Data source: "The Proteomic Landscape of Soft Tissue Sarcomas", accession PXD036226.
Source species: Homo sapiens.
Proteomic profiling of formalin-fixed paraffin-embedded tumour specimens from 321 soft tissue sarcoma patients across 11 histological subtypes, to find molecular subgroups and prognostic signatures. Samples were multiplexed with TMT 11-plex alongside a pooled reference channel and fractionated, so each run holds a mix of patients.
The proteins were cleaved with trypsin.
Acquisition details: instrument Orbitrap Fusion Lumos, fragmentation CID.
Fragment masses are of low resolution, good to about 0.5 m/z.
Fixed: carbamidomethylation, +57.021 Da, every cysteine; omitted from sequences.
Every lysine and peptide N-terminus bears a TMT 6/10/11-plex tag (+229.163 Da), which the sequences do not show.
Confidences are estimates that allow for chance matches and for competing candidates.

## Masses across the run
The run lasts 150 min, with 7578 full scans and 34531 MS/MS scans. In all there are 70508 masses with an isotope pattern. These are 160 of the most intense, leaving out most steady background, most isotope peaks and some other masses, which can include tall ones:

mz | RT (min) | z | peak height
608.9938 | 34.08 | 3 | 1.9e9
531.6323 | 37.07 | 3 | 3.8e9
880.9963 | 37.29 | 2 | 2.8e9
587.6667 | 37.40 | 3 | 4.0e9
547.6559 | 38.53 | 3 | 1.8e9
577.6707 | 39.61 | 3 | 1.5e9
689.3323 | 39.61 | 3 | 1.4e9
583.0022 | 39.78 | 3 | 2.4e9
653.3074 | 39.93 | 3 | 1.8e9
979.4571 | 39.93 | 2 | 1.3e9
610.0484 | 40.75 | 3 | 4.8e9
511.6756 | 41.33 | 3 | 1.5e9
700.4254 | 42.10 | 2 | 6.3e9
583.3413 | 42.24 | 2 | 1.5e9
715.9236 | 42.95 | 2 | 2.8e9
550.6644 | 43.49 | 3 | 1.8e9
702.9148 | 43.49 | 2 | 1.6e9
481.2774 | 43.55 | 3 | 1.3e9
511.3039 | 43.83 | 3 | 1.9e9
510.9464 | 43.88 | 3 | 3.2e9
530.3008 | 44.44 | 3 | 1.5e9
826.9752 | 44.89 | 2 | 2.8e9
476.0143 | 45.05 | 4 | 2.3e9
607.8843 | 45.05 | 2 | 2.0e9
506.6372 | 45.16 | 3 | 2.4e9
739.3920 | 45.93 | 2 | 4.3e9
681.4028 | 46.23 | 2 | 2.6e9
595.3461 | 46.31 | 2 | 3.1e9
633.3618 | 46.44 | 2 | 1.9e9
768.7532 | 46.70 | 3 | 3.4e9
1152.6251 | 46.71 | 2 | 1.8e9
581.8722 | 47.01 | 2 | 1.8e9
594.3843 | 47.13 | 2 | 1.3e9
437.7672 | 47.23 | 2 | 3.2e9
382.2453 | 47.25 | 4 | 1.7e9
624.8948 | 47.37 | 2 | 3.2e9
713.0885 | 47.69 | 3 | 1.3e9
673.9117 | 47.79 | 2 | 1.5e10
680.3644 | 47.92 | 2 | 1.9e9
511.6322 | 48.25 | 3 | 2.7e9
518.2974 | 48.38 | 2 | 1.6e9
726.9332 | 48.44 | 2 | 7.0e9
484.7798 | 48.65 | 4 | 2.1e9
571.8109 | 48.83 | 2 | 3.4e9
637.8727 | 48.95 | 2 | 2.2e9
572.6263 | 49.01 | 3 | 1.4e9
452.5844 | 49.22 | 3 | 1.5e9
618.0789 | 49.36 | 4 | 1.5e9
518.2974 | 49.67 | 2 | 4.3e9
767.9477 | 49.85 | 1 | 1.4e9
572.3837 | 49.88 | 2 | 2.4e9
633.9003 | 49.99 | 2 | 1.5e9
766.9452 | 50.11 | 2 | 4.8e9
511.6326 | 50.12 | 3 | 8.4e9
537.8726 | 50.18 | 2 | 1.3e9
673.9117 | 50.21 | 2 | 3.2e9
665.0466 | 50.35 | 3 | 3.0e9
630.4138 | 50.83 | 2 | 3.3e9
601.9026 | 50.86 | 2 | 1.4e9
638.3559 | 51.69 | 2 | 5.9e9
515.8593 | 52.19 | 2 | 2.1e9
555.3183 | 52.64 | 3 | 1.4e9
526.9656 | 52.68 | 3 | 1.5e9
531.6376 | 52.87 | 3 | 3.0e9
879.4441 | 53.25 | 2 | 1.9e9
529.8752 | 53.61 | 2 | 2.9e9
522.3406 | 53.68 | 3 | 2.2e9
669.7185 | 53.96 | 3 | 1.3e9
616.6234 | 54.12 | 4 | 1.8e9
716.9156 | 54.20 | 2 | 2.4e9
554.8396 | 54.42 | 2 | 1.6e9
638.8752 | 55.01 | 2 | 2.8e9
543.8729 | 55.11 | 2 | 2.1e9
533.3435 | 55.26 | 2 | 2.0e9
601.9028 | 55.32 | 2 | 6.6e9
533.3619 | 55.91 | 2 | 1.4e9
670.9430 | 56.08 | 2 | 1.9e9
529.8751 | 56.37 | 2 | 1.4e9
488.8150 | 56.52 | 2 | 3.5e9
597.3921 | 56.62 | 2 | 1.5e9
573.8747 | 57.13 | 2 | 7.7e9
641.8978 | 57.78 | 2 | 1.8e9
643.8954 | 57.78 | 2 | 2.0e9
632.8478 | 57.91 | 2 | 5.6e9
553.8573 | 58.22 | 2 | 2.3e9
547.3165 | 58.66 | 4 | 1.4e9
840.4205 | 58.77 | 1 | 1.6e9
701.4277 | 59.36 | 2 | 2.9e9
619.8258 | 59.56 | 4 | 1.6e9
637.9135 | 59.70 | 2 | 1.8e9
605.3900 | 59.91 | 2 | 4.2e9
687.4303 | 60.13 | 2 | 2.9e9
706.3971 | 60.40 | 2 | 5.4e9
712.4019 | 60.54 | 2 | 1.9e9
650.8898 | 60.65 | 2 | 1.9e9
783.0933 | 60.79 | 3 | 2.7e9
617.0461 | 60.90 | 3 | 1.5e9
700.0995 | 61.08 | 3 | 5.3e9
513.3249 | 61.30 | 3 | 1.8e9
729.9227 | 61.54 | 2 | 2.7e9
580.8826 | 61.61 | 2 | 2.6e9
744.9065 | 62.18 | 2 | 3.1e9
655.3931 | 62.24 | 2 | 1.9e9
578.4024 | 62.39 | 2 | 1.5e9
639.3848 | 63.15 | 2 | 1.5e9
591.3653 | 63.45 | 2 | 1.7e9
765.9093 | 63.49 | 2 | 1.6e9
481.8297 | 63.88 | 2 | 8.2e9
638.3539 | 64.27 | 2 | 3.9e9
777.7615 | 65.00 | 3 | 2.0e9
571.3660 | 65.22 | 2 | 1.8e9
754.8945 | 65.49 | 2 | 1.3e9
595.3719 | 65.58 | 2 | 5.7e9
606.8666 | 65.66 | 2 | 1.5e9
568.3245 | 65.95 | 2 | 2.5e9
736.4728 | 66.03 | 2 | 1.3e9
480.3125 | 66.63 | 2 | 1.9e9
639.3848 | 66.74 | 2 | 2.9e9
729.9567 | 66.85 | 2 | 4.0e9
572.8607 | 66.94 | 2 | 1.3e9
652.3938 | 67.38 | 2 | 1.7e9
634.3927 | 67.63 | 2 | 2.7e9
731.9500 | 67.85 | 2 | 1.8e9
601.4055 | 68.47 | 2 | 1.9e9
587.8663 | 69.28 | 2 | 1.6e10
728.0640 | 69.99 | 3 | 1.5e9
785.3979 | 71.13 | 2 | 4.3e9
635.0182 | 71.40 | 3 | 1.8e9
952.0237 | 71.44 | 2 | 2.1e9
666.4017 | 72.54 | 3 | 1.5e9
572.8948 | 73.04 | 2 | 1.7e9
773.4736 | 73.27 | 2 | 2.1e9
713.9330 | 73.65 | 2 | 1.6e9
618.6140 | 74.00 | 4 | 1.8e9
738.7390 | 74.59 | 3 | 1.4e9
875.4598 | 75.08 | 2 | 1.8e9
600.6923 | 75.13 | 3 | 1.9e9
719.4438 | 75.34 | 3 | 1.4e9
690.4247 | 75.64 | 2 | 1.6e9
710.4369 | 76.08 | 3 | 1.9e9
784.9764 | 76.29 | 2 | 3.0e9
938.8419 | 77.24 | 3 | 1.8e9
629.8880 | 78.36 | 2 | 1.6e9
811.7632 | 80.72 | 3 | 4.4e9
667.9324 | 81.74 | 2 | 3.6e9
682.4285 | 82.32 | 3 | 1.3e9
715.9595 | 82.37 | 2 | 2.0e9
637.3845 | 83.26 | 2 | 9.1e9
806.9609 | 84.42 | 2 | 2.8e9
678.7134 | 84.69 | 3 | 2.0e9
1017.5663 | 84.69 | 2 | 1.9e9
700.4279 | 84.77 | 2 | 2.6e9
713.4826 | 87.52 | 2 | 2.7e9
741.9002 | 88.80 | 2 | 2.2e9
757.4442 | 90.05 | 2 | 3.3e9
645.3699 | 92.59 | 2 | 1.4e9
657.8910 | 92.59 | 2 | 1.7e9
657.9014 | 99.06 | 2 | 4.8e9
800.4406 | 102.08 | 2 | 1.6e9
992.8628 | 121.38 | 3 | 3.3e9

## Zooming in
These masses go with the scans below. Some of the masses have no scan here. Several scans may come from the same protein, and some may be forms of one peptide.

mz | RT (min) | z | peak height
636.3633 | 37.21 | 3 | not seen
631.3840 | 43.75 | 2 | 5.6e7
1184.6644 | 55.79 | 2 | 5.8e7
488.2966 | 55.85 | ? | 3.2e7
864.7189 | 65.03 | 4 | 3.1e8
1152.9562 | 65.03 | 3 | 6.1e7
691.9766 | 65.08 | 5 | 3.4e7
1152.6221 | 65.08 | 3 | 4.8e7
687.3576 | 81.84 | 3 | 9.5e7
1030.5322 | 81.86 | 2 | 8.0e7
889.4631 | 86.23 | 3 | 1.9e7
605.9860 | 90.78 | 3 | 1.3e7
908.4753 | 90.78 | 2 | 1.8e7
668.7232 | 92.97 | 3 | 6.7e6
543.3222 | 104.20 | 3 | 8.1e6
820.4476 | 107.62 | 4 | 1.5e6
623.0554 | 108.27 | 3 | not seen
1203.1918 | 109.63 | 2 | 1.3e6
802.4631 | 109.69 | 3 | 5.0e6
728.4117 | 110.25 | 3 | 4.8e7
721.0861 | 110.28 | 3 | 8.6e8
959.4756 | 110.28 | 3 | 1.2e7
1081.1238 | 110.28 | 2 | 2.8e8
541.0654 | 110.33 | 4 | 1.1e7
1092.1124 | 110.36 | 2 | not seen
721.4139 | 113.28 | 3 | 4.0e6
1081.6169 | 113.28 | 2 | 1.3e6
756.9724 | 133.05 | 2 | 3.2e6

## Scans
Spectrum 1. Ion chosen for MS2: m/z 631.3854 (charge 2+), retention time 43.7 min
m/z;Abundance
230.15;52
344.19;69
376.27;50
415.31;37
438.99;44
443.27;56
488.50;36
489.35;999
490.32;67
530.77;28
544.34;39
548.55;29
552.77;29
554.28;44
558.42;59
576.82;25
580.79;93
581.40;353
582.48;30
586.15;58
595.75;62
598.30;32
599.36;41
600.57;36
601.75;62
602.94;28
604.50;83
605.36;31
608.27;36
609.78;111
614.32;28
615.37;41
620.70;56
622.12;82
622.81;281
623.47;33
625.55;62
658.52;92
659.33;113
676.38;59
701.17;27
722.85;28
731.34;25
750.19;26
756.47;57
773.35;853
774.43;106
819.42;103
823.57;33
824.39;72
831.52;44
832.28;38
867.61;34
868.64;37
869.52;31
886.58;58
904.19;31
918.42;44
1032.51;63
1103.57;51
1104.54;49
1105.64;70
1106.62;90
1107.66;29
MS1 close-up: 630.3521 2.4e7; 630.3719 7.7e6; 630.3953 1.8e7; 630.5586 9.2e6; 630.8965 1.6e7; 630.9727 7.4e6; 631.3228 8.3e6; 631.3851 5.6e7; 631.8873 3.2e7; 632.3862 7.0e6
First choice: NVTNN(deam)LK
Confidence: 0.98
Interpreted peaks: {"b1": 344.19, "y1": 376.27, "a2": 415.31, "b2": 443.27, "y2": 489.35, "y2 isotope": 490.32, "b3": 544.34, "y3": 604.50, "y3 isotope": 605.36, "precursor-H2O 2+": 622.12, "b4": 658.52, "b5-NH3": 756.47, "b5": 773.35, "b5 isotope": 774.43, "y5": 819.42, "b6": 886.58, "y6": 918.42}

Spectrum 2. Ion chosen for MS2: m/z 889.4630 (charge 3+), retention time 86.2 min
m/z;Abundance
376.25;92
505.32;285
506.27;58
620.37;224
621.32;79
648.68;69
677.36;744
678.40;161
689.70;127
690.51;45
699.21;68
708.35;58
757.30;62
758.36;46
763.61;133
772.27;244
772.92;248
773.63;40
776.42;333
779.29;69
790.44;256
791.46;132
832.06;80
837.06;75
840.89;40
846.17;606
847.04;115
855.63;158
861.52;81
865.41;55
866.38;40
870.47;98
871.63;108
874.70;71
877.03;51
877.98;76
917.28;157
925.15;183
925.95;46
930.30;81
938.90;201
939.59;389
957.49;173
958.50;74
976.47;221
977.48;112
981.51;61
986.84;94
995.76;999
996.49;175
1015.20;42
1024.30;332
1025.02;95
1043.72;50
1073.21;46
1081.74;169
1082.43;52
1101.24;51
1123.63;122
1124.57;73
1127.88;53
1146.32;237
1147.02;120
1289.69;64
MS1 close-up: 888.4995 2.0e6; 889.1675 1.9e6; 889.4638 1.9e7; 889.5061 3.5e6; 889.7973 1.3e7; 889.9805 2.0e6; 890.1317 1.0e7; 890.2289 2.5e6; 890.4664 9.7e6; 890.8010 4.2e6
First choice: EGFGHLSPTGTTEFWLGN(deam)EK
Confidence: 0.95
Interpreted peaks: {"y1": 376.25, "y2": 505.32, "y2 isotope": 506.27, "y3": 620.37, "y3 isotope": 621.32, "y4": 677.36, "y4 isotope": 678.40, "b5": 757.30, "b13-H2O 2+": 763.61, "b13 2+": 772.27, "y5": 790.44, "y5 isotope": 791.46, "b14-H2O 2+": 837.06, "b14 2+": 846.17, "y13 2+": 855.63, "b6": 870.47, "b15 2+": 938.90, "b7": 957.49, "y6": 976.47, "y6 isotope": 977.48, "b16 2+": 995.76, "y16 2+ or b17 2+": 1024.30, "b18 2+": 1081.74, "y7": 1123.63, "y7 isotope": 1124.57, "b19 2+": 1146.32}

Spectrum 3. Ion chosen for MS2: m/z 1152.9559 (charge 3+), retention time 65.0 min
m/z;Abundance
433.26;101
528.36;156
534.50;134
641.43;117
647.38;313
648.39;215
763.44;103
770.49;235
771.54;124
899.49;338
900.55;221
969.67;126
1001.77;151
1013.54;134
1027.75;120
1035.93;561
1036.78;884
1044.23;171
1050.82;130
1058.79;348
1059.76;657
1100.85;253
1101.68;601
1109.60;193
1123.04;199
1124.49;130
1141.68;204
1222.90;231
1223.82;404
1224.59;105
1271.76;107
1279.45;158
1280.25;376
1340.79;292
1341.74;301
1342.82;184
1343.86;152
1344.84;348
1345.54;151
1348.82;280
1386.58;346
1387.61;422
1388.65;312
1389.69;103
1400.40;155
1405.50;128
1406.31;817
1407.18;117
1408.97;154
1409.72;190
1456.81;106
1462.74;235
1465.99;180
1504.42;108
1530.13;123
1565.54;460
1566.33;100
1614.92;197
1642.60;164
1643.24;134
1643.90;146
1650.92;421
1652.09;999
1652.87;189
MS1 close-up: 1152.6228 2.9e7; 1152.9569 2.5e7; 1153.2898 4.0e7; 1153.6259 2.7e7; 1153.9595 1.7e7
First choice: unidentified

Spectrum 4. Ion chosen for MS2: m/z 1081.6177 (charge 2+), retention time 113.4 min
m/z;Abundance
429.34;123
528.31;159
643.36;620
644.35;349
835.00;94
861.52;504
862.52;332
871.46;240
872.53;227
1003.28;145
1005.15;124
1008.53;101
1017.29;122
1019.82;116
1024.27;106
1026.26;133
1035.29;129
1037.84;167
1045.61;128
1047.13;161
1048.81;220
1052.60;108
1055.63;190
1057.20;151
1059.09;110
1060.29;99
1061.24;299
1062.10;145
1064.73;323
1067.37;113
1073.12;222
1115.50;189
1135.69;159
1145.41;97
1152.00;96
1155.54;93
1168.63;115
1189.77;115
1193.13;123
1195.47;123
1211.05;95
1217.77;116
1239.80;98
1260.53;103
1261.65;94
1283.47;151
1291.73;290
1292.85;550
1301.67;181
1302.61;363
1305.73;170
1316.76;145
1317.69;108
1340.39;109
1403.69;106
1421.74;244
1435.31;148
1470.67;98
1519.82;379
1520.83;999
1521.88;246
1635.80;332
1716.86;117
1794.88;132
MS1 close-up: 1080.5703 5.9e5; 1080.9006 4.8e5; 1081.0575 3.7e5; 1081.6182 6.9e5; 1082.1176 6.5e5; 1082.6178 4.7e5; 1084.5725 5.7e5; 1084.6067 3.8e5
First choice: AAGVN(deam)VEPFWPGLFAK
Confidence: 0.60
Competing matches: something else - 0.40
Interpreted peaks: {"b3": 429.34, "b4": 528.31, "b5": 643.36, "y6": 861.52, "y6 isotope": 862.52, "b7": 871.46, "b9": 1115.50, "y9": 1291.73, "b10": 1301.67, "y10-NH3": 1403.69, "y11": 1519.82, "y13-NH3": 1716.86}

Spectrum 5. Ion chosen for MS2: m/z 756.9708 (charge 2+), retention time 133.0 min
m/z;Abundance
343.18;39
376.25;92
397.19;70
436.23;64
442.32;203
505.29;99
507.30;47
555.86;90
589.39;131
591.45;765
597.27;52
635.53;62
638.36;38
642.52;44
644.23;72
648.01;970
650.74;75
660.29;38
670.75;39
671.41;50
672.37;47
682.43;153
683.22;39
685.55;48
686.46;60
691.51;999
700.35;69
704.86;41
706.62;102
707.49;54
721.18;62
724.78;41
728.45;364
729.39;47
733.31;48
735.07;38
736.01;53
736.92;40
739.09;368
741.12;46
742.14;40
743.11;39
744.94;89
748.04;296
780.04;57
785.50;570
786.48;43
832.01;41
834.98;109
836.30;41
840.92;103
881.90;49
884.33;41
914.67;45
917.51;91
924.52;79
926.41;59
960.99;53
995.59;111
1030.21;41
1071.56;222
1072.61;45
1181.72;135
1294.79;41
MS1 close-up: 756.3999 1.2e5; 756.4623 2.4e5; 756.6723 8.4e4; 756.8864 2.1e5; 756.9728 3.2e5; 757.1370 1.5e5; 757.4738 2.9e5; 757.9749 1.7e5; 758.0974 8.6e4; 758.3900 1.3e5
First choice: LVFPVPLDALSL
Confidence: 0.99
Interpreted peaks: {"b1": 343.18, "b2": 442.32, "b3": 589.39, "b4": 686.46, "y7": 728.45, "y7 isotope": 729.39, "precursor-H2O 2+": 748.04, "b5": 785.50, "b5 isotope": 786.48, "y9": 924.52, "b7": 995.59, "y10": 1071.56, "y10 isotope": 1072.61, "b9": 1181.72, "b10": 1294.79}

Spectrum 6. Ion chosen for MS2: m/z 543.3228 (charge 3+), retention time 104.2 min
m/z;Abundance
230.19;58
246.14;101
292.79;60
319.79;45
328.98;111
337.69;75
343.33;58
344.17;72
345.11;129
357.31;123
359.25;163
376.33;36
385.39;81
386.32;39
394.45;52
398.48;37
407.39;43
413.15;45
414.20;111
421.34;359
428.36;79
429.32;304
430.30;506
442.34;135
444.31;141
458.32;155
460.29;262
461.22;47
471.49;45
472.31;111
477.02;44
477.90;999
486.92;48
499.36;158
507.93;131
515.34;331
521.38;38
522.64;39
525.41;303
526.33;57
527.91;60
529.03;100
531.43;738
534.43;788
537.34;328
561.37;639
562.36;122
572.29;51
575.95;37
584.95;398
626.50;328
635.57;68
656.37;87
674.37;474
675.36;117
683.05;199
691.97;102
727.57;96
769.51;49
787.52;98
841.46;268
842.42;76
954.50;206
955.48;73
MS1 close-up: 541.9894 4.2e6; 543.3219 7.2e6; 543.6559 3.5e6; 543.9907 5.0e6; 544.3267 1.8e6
First choice: NCGLIAGAVIGAVLA
Confidence: 0.55
Competing matches: something else - 0.45
Interpreted peaks: {"b1": 344.17, "y5": 430.30, "b7 2+": 458.32, "y6-H2O": 525.41, "y6-H2O isotope": 526.33, "b9-H2O 2+": 534.43, "precursor-H2O 3+": 537.34, "b3": 561.37, "b3 isotope": 562.36, "b4-H2O": 656.37, "b4": 674.37, "b4 isotope": 675.36, "b5-H2O": 769.51, "b5": 787.52, "y10 or b6-NH3": 841.46, "y11": 954.50, "y11 isotope": 955.48}

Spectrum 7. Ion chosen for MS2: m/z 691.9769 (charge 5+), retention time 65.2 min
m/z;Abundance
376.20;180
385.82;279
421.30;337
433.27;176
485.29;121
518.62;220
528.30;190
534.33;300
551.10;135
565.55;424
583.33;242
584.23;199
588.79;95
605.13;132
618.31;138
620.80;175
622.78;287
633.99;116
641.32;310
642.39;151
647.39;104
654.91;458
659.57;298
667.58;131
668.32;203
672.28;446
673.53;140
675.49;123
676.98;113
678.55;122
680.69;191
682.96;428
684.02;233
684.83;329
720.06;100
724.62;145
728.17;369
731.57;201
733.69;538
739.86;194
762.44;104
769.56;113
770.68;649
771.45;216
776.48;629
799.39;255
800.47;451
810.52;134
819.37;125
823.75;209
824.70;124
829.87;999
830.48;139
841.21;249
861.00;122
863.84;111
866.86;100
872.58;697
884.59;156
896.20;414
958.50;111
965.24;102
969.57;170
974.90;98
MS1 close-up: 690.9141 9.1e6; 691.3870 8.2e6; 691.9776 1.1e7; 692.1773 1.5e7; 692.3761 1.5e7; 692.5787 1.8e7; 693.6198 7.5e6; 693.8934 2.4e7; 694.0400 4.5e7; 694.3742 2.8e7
First choice: VAQLEAQCQEPCKDTVQIHDITGK
Confidence: 0.99
Interpreted peaks: {"y1": 376.20, "y2": 433.27, "b3": 528.30, "y3": 534.33, "b4": 641.32, "b4 isotope": 642.39, "y4": 647.39, "y5": 762.44, "y16 3+": 776.48, "y17 3+": 829.87, "y18 3+": 872.58, "y19 3+": 896.20, "b7": 969.57}

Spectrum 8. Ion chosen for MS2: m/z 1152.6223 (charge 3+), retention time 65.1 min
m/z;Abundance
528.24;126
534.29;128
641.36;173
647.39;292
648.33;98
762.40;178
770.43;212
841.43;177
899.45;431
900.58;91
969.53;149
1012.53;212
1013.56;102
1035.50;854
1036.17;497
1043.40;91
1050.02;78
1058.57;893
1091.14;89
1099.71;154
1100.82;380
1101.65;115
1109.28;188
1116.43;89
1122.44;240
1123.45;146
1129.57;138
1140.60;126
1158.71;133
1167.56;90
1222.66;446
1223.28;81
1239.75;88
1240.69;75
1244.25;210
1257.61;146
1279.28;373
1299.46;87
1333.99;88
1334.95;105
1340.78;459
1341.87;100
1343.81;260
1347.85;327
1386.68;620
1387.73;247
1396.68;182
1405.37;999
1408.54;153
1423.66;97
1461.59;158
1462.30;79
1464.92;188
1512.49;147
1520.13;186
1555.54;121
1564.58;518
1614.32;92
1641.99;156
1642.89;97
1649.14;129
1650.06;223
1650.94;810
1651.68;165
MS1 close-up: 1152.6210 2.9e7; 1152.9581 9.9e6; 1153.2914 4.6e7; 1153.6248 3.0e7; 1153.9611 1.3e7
Same neutral mass as scan 7, at another charge and at about the same time. Shared peaks include scan 7's b3, b4, b7, y3, y4 and y5.
First choice: VAQLEAQCQEPCKDTVQIHDITGK
Confidence: 0.99
Interpreted peaks: {"b3": 528.24, "y3": 534.29, "b4": 641.36, "y4": 647.39, "y4 isotope": 648.33, "y5": 762.40, "b5": 770.43, "b6": 841.43, "y6": 899.45, "y6 isotope": 900.58, "b7": 969.53, "y7": 1012.53, "y7 isotope": 1013.56, "y14 2+": 1035.50, "y23 3+": 1043.40, "b14 2+": 1058.57, "y15-H2O 2+": 1091.14, "b15 2+": 1109.28, "b8": 1129.57, "y8": 1140.60, "b16 2+": 1158.71, "b17 2+": 1222.66, "y9": 1239.75, "y9 isotope": 1240.69, "y17 2+": 1244.25, "b9": 1257.61, "b18 2+": 1279.28, "y10": 1340.78, "y10 isotope": 1341.87, "y19 2+": 1343.81, "b19 2+": 1347.85, "b10": 1386.68, "b10 isotope": 1387.73, "b20 2+": 1405.37, "y20 2+": 1408.54, "b21 2+": 1461.59, "y21 2+": 1464.92, "b22 2+": 1512.49, "y23 2+": 1564.58}

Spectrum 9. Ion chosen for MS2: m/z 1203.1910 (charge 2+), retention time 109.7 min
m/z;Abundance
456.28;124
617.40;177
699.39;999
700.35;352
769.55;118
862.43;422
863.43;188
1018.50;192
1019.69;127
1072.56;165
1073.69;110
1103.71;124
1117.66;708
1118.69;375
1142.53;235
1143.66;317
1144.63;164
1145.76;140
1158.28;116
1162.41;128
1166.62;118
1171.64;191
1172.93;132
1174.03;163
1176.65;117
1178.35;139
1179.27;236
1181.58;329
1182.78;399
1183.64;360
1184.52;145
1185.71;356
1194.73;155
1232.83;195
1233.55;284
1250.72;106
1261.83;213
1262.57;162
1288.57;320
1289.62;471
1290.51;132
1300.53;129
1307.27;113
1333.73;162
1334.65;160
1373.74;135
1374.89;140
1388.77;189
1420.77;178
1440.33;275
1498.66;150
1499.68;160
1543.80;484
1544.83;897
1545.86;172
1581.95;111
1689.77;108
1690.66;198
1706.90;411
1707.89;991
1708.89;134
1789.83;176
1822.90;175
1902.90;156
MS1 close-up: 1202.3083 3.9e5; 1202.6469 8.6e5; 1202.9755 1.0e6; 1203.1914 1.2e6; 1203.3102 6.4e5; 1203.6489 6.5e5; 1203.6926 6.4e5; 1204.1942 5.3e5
First choice: LLQDYPITDVCQILQK
Confidence: 0.99
Interpreted peaks: {"b2": 456.28, "y3": 617.40, "b4": 699.39, "b4 isotope": 700.35, "b5": 862.43, "b5 isotope": 863.43, "y6": 1018.50, "y6 isotope": 1019.69, "b7": 1072.56, "b7 isotope": 1073.69, "y7": 1117.66, "y7 isotope": 1118.69, "b9": 1288.57, "y9": 1333.73, "y9 isotope": 1334.65, "y11": 1543.80, "y12": 1706.90}

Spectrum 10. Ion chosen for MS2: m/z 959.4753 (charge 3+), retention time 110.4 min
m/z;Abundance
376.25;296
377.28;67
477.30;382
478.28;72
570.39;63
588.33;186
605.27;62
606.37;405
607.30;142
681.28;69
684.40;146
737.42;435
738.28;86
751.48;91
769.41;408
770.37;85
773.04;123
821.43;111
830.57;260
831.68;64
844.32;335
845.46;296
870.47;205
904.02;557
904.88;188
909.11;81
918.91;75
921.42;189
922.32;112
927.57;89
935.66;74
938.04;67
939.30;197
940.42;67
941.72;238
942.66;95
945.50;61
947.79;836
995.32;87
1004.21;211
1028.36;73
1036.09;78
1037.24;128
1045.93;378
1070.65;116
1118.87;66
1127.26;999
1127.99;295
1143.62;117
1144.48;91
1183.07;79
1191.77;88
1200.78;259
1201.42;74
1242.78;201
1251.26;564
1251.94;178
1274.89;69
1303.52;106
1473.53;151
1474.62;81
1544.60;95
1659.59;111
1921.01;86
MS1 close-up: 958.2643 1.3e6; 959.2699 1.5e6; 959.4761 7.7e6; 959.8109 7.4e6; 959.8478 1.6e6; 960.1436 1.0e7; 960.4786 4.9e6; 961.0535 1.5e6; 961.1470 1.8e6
First choice: FGSYCPTTCGIADFLSTYQ(deam)TK
Confidence: 0.98
Interpreted peaks: {"y1": 376.25, "y2": 477.30, "y2 isotope": 478.28, "y3-H2O": 588.33, "y3": 606.37, "y3 isotope": 607.30, "b10 2+": 681.28, "b4": 684.40, "b11 2+": 737.42, "y4-H2O": 751.48, "y4": 769.41, "y4 isotope": 770.37, "b12 2+": 773.04, "b13-H2O 2+": 821.43, "b13 2+": 830.57, "b5": 844.32, "y5": 870.47, "b14 2+": 904.02, "y14-H2O 2+": 909.11, "b16 2+": 1004.21, "b17-H2O 2+": 1045.93, "y7": 1070.65, "b18-H2O 2+": 1127.26, "b8": 1143.62, "b8 isotope": 1144.48, "b19-H2O 2+": 1191.77, "b19 2+": 1200.78, "b20 2+": 1251.26, "b9": 1303.52, "b11": 1473.53, "b11 isotope": 1474.62, "b12": 1544.60, "b13": 1659.59}

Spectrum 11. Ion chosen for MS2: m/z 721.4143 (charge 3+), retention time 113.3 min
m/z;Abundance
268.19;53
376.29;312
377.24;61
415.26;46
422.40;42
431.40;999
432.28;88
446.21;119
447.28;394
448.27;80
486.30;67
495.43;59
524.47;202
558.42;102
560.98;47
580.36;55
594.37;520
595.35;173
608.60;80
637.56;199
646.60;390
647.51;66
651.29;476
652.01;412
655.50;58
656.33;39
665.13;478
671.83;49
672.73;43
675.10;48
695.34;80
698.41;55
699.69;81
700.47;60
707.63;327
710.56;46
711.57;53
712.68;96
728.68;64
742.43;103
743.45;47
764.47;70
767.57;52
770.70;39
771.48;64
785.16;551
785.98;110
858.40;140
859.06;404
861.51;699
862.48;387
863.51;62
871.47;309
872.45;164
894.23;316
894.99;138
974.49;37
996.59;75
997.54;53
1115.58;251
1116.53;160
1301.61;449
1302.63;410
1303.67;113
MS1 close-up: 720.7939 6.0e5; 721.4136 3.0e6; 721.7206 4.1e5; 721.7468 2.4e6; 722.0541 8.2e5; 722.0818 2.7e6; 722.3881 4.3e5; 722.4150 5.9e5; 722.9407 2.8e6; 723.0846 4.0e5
First choice: AAGVN(deam)VEPFWPGLFAK
Confidence: 0.90
Interpreted peaks: {"y1": 376.29, "y1 isotope": 377.24, "y6 2+": 431.40, "y2": 447.28, "y2 isotope": 448.27, "y7 2+": 524.47, "b9 2+": 558.42, "y3": 594.37, "y3 isotope": 595.35, "y9 2+": 646.60, "b10 2+": 651.29, "b11 2+": 699.69, "y4": 707.63, "b6": 742.43, "b6 isotope": 743.45, "y5": 764.47, "b13 2+": 785.16, "b14 2+": 858.40, "y6": 861.51, "y6 isotope": 862.48, "b7": 871.47, "b7 isotope": 872.45, "b15 2+": 894.23, "b9": 1115.58, "b9 isotope": 1116.53, "b10": 1301.61, "b10 isotope": 1302.63}

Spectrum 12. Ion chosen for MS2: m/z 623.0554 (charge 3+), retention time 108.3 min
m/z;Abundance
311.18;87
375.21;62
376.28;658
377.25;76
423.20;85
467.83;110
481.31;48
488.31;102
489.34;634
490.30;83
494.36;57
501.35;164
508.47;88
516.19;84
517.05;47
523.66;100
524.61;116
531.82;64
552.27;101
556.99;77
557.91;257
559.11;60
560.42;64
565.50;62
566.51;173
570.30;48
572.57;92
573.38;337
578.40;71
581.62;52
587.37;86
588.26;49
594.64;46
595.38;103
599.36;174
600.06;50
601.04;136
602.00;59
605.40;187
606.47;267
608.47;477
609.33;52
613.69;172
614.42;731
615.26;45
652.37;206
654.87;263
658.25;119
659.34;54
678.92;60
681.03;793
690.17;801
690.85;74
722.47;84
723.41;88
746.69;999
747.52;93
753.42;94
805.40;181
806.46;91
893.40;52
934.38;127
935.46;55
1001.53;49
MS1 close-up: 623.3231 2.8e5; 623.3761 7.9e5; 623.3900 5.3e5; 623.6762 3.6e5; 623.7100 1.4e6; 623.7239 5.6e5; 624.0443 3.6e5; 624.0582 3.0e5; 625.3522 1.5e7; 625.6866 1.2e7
First choice: YLIPDAVITYIK
Confidence: 0.99
Interpreted peaks: {"y1": 376.28, "b2-H2O": 488.31, "y2": 489.34, "y2 isotope": 490.30, "b7 2+": 501.35, "b8 2+": 557.91, "b9-H2O 2+": 599.36, "b9 2+": 608.47, "y3": 652.37, "b10-H2O 2+ or y10 2+": 681.03, "b10 2+": 690.17, "b11 2+": 746.69, "y4": 753.42, "b7": 1001.53}

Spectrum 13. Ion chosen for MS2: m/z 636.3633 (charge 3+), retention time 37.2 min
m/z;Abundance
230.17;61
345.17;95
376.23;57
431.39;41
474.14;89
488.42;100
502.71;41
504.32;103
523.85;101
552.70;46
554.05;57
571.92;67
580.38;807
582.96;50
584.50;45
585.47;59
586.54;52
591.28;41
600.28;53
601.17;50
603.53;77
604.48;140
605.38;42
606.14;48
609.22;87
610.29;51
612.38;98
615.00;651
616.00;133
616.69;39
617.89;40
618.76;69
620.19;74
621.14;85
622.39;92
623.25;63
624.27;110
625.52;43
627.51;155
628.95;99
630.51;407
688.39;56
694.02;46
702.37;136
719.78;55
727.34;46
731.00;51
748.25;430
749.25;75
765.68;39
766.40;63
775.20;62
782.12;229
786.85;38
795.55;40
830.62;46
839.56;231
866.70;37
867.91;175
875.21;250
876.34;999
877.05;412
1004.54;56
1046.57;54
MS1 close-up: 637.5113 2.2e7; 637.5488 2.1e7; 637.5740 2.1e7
First choice: DCQDIANKGAK
Confidence: 0.99
Interpreted peaks: {"b1": 345.17, "y1": 376.23, "y5 2+": 488.42, "y3": 504.32, "y6 2+ or b7 2+": 523.85, "y7 2+": 580.38, "y8-H2O 2+": 628.95, "precursor-H2O 3+": 630.51, "b8 2+ or y9 2+": 702.37, "b9 2+": 731.00, "b4": 748.25, "b4 isotope": 749.25, "b10 2+": 766.40, "y10 2+": 782.12}

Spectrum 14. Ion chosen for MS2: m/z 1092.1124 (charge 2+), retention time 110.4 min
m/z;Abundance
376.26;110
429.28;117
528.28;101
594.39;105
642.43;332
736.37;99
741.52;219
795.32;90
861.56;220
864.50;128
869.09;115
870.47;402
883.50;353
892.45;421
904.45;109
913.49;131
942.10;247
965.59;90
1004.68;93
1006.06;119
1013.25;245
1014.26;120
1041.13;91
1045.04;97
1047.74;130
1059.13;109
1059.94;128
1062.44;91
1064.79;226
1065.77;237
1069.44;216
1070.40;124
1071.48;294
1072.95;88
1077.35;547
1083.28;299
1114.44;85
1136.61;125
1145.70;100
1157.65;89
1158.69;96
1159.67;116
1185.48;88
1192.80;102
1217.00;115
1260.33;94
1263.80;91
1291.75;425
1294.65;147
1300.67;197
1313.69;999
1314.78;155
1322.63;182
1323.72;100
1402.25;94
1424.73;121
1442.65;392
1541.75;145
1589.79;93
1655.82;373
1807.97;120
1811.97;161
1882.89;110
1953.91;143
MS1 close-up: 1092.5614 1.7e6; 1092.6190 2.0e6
Against scan 11, this peptide measures about 20.99 Da heavier. The peaks in common include scan 11's y1, y3 and y6. Moved by the same mass: scan 11's b7 to 892.45, b9 to 1136.61, b10 to 1322.63.
First choice: AAGVNVEPFWPGLFAK plus a sodium ion in place of a proton (+21.982 Da), site not determined
Confidence: 0.90
Interpreted peaks: {"y1": 376.26, "b3": 429.28, "b4": 528.28, "y3": 594.39, "b5": 642.43, "b6": 741.52, "y6": 861.56, "a7": 864.50, "b7": 892.45, "y15 2+": 942.10, "y7": 1047.74, "precursor-H2O 2+": 1083.28, "b9": 1136.61, "y9": 1291.75, "a10": 1294.65, "b10": 1322.63, "b10 isotope": 1323.72, "y10-H2O": 1424.73, "y10": 1442.65, "y11": 1541.75, "b13": 1589.79, "y12": 1655.82, "b15": 1807.97, "y14": 1811.97, "y15": 1882.89}

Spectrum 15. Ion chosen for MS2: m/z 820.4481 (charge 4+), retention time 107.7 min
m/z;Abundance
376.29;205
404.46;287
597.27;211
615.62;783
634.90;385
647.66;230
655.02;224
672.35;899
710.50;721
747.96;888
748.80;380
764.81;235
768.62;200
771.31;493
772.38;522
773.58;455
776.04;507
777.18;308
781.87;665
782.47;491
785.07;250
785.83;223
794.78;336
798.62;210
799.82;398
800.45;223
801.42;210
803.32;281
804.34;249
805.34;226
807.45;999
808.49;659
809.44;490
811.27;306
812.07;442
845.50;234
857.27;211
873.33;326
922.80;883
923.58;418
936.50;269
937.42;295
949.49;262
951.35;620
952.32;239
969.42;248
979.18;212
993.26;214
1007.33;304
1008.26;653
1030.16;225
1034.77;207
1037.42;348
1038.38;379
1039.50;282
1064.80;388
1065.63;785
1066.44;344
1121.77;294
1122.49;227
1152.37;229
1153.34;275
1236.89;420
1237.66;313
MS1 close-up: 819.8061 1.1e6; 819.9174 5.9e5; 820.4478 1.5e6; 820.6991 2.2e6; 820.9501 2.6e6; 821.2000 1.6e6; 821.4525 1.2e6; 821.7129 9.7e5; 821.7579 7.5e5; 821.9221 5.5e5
First choice: FIDPLAKEEENVGIDITEPLYMQR
Confidence: 0.90
Interpreted peaks: {"y6 2+": 404.46, "y4": 597.27, "y5": 710.50, "y18 3+": 798.62, "y6": 807.45, "y6 isotope": 808.49, "b11 2+": 873.33, "b12 2+": 922.80, "y7": 936.50, "b13 2+": 951.35, "y8": 1037.42, "b16 2+": 1121.77, "b18 2+": 1236.89}

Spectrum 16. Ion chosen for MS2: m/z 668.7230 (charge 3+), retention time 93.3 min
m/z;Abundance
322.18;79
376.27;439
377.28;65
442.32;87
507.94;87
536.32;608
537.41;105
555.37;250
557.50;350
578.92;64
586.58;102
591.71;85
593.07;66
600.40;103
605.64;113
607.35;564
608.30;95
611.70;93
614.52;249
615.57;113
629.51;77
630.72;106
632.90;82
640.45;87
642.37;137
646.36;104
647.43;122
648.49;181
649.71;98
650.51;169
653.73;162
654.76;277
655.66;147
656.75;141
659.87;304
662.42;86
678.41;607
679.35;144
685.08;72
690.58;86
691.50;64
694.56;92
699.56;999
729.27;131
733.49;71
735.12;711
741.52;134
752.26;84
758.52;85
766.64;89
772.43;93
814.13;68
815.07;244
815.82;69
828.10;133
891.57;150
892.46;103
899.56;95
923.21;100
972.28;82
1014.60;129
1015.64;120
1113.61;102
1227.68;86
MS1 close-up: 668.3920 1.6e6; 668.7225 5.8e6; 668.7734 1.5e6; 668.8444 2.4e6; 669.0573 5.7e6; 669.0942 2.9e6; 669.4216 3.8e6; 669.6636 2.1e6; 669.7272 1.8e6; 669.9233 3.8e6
First choice: LVIWGTDVNVAACK
Confidence: 0.99
Interpreted peaks: {"y1": 376.27, "y1 isotope": 377.28, "b2": 442.32, "b7 2+": 507.94, "y2": 536.32, "b3": 555.37, "b8 2+": 557.50, "y3": 607.35, "y3 isotope": 608.30, "b9 2+": 614.52, "y4": 678.41, "y4 isotope": 679.35, "b11-H2O 2+": 690.58, "b11 2+": 699.56, "b12 2+": 735.12, "b4": 741.52, "b13 2+": 815.07, "y6": 891.57, "y6 isotope": 892.46, "b6": 899.56, "b7": 1014.60, "b8": 1113.61, "b9": 1227.68}

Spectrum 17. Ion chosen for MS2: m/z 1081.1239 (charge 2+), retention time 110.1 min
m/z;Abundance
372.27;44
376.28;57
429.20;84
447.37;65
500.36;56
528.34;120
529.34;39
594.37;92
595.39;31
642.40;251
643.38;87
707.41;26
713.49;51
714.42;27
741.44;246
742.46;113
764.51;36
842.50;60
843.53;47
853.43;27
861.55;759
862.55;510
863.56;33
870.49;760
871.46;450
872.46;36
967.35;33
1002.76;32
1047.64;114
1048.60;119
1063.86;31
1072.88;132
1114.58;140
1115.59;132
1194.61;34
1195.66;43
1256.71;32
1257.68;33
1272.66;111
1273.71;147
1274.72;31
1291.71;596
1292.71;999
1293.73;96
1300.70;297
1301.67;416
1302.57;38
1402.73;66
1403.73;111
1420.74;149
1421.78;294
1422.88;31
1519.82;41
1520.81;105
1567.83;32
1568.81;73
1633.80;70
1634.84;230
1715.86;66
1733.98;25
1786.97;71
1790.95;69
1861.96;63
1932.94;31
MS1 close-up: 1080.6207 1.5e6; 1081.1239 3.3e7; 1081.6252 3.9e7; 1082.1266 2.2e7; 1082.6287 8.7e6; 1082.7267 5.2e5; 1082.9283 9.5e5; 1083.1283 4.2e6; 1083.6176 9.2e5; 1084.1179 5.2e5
Relative to scan 11, the neutral mass is about 0.99 Da lighter. Shared peaks include scan 11's y1, y2, y3, y4, y5 and y6.
First choice: AAGVNVEPFWPGLFAK
Confidence: 0.99
Interpreted peaks: {"b2": 372.27, "y1": 376.28, "b3": 429.20, "y2": 447.37, "a4": 500.36, "b4": 528.34, "b4 isotope": 529.34, "y3": 594.37, "y3 isotope": 595.39, "b5": 642.40, "b5 isotope": 643.38, "y4": 707.41, "a6": 713.49, "b6": 741.44, "b6 isotope": 742.46, "y5": 764.51, "a7": 842.50, "b7-NH3": 853.43, "y6": 861.55, "y6 isotope": 862.55, "b7": 870.49, "b7 isotope": 871.46, "y7": 1047.64, "precursor-NH3 2+": 1072.88, "b9": 1114.58, "y8": 1194.61, "a10": 1272.66, "y9-H2O": 1273.71, "y9": 1291.71, "b10": 1300.70, "y10-H2O": 1402.73, "y10-NH3": 1403.73, "y10": 1420.74, "y11": 1519.82, "b13": 1567.83, "y12": 1633.80, "y13-NH3": 1715.86}

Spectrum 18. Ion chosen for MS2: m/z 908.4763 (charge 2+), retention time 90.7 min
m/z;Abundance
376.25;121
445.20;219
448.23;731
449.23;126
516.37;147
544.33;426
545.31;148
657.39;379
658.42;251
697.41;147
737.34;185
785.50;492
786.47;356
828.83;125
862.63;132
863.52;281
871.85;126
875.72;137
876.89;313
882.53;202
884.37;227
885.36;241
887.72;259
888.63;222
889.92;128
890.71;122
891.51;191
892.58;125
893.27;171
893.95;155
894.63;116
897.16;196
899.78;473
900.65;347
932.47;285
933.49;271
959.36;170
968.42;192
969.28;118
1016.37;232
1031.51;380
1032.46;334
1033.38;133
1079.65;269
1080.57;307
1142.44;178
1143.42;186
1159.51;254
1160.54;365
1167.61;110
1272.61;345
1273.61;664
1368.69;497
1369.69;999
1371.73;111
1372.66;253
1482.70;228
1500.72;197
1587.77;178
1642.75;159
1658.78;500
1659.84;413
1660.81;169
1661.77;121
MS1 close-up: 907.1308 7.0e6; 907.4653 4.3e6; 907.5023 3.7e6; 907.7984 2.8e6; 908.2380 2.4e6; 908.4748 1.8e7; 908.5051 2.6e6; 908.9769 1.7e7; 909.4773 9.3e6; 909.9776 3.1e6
First choice: SQVLQFFSSDICR
Confidence: 0.99
Interpreted peaks: {"b2": 445.20, "y3": 448.23, "y3 isotope": 449.23, "a3": 516.37, "b3": 544.33, "b3 isotope": 545.31, "b4": 657.39, "y6": 737.34, "b5": 785.50, "y7": 884.37, "precursor-H2O 2+": 899.78, "b6": 932.47, "y8": 1031.51, "b7": 1079.65, "y9": 1159.51, "y10": 1272.61, "b10": 1368.69, "y11": 1371.73, "y12-NH3": 1482.70}

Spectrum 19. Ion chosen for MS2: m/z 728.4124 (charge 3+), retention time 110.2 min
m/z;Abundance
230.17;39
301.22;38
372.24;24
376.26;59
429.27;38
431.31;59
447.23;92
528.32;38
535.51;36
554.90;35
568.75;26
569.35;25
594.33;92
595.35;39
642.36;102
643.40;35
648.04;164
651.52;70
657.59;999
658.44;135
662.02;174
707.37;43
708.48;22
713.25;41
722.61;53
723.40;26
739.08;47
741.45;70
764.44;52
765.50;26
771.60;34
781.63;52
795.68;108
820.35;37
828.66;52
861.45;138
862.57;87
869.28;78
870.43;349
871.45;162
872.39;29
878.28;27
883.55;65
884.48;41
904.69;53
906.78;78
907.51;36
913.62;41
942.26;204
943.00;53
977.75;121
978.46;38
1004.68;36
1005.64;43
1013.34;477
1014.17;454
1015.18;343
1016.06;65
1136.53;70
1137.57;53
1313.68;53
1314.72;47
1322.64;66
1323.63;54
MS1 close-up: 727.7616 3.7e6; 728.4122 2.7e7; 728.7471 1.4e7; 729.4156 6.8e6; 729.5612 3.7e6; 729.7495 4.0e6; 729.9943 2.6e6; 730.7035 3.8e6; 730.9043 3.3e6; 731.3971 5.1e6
First choice: unassigned

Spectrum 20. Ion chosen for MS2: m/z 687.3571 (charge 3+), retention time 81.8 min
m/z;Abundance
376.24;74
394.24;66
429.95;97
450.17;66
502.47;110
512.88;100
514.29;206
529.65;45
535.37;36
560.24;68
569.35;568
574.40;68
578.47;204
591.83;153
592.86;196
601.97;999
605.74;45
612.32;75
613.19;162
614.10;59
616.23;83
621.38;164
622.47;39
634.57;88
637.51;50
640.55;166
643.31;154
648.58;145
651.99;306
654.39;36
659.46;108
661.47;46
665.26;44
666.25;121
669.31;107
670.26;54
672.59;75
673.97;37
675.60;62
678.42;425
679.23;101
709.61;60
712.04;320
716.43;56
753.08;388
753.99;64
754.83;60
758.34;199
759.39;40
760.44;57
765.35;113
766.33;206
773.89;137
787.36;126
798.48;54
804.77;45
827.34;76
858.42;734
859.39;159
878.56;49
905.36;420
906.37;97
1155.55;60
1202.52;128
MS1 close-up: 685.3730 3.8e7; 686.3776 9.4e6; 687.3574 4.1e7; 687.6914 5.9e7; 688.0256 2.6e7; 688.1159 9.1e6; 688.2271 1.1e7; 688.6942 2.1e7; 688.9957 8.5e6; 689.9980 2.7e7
First choice: VEEEAAPSIFDEPLER
Confidence: 0.90
Interpreted peaks: {"b8-H2O 2+": 512.88, "y4": 514.29, "b9-H2O 2+ or b3-H2O": 569.35, "b9 2+": 578.47, "y10-H2O 2+": 592.86, "y10 2+": 601.97, "y11 2+": 637.51, "y5": 643.31, "b10 2+": 651.99, "b4": 716.43, "y6": 758.34, "b12 2+": 773.89, "b5": 787.36, "b6": 858.42, "b6 isotope": 859.39, "y7": 905.36, "y7 isotope": 906.37, "b9": 1155.55, "y10": 1202.52}

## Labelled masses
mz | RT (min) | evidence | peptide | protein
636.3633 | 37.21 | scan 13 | DCQDIANKGAK | FGG
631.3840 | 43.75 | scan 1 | NVTNN(deam)LK | TPM4 (or a close relative)
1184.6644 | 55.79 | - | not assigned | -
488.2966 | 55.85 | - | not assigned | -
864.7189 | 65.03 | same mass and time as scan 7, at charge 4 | VAQLEAQCQEPCKDTVQIHDITGK | FGG
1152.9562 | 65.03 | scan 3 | not assigned | -
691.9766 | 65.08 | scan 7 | VAQLEAQCQEPCKDTVQIHDITGK | FGG
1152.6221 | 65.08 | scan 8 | VAQLEAQCQEPCKDTVQIHDITGK | FGG
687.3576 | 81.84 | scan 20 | VEEEAAPSIFDEPLER | LMOD1
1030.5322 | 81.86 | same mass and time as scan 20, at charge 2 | VEEEAAPSIFDEPLER | LMOD1
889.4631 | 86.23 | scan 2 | EGFGHLSPTGTTEFWLGN(deam)EK | FGG
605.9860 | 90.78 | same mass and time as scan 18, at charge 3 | SQVLQFFSSDICR | CD36
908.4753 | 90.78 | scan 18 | SQVLQFFSSDICR | CD36
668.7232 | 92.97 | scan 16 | LVIWGTDVNVAACK | MCM4
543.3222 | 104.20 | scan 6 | NCGLIAGAVIGAVLA (uncertain) | CD36, if the peptide is right
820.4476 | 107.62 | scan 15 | FIDPLAKEEENVGIDITEPLYMQR | MCM4
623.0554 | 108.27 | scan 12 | YLIPDAVITYIK | NMNAT3
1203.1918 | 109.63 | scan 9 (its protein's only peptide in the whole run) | LLQDYPITDVCQILQK | TBC1D13 (rests on one peptide)
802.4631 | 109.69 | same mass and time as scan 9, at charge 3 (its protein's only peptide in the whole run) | LLQDYPITDVCQILQK | TBC1D13 (rests on one peptide)
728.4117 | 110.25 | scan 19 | not assigned | -
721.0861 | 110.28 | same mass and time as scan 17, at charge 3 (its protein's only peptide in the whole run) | AAGVNVEPFWPGLFAK | RPLP1 (rests on one peptide)
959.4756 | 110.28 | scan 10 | FGSYCPTTCGIADFLSTYQ(deam)TK | FGG
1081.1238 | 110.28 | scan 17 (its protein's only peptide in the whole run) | AAGVNVEPFWPGLFAK | RPLP1 (rests on one peptide)
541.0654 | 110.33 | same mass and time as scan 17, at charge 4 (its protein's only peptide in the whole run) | AAGVNVEPFWPGLFAK | RPLP1 (rests on one peptide)
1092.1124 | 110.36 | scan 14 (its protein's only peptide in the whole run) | AAGVNVEPFWPGLFAK, carrying a sodium ion in place of a proton (+21.982 Da) at an undetermined site | RPLP1 (rests on one peptide)
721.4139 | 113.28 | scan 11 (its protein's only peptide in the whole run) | AAGVN(deam)VEPFWPGLFAK | RPLP1 (rests on one peptide)
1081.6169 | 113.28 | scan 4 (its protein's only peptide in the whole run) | AAGVN(deam)VEPFWPGLFAK (uncertain) | RPLP1, if the peptide is right (rests on one peptide)
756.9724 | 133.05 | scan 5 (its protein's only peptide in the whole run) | LVFPVPLDALSL | CASP10 (or a close relative) (rests on one peptide)

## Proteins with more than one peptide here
- Scans 2, 7, 8, 10 and 13: 4 peptides of Fibrinogen gamma chain (FGG, P02679). These scans cover residues 41-61, 154-188 and 239-258 of its 453 residues.
- Scans 15 and 16: 2 peptides of DNA replication licensing factor MCM4 (MCM4, P33991). These scans cover residues 150-163 and 173-196 of its 863 residues.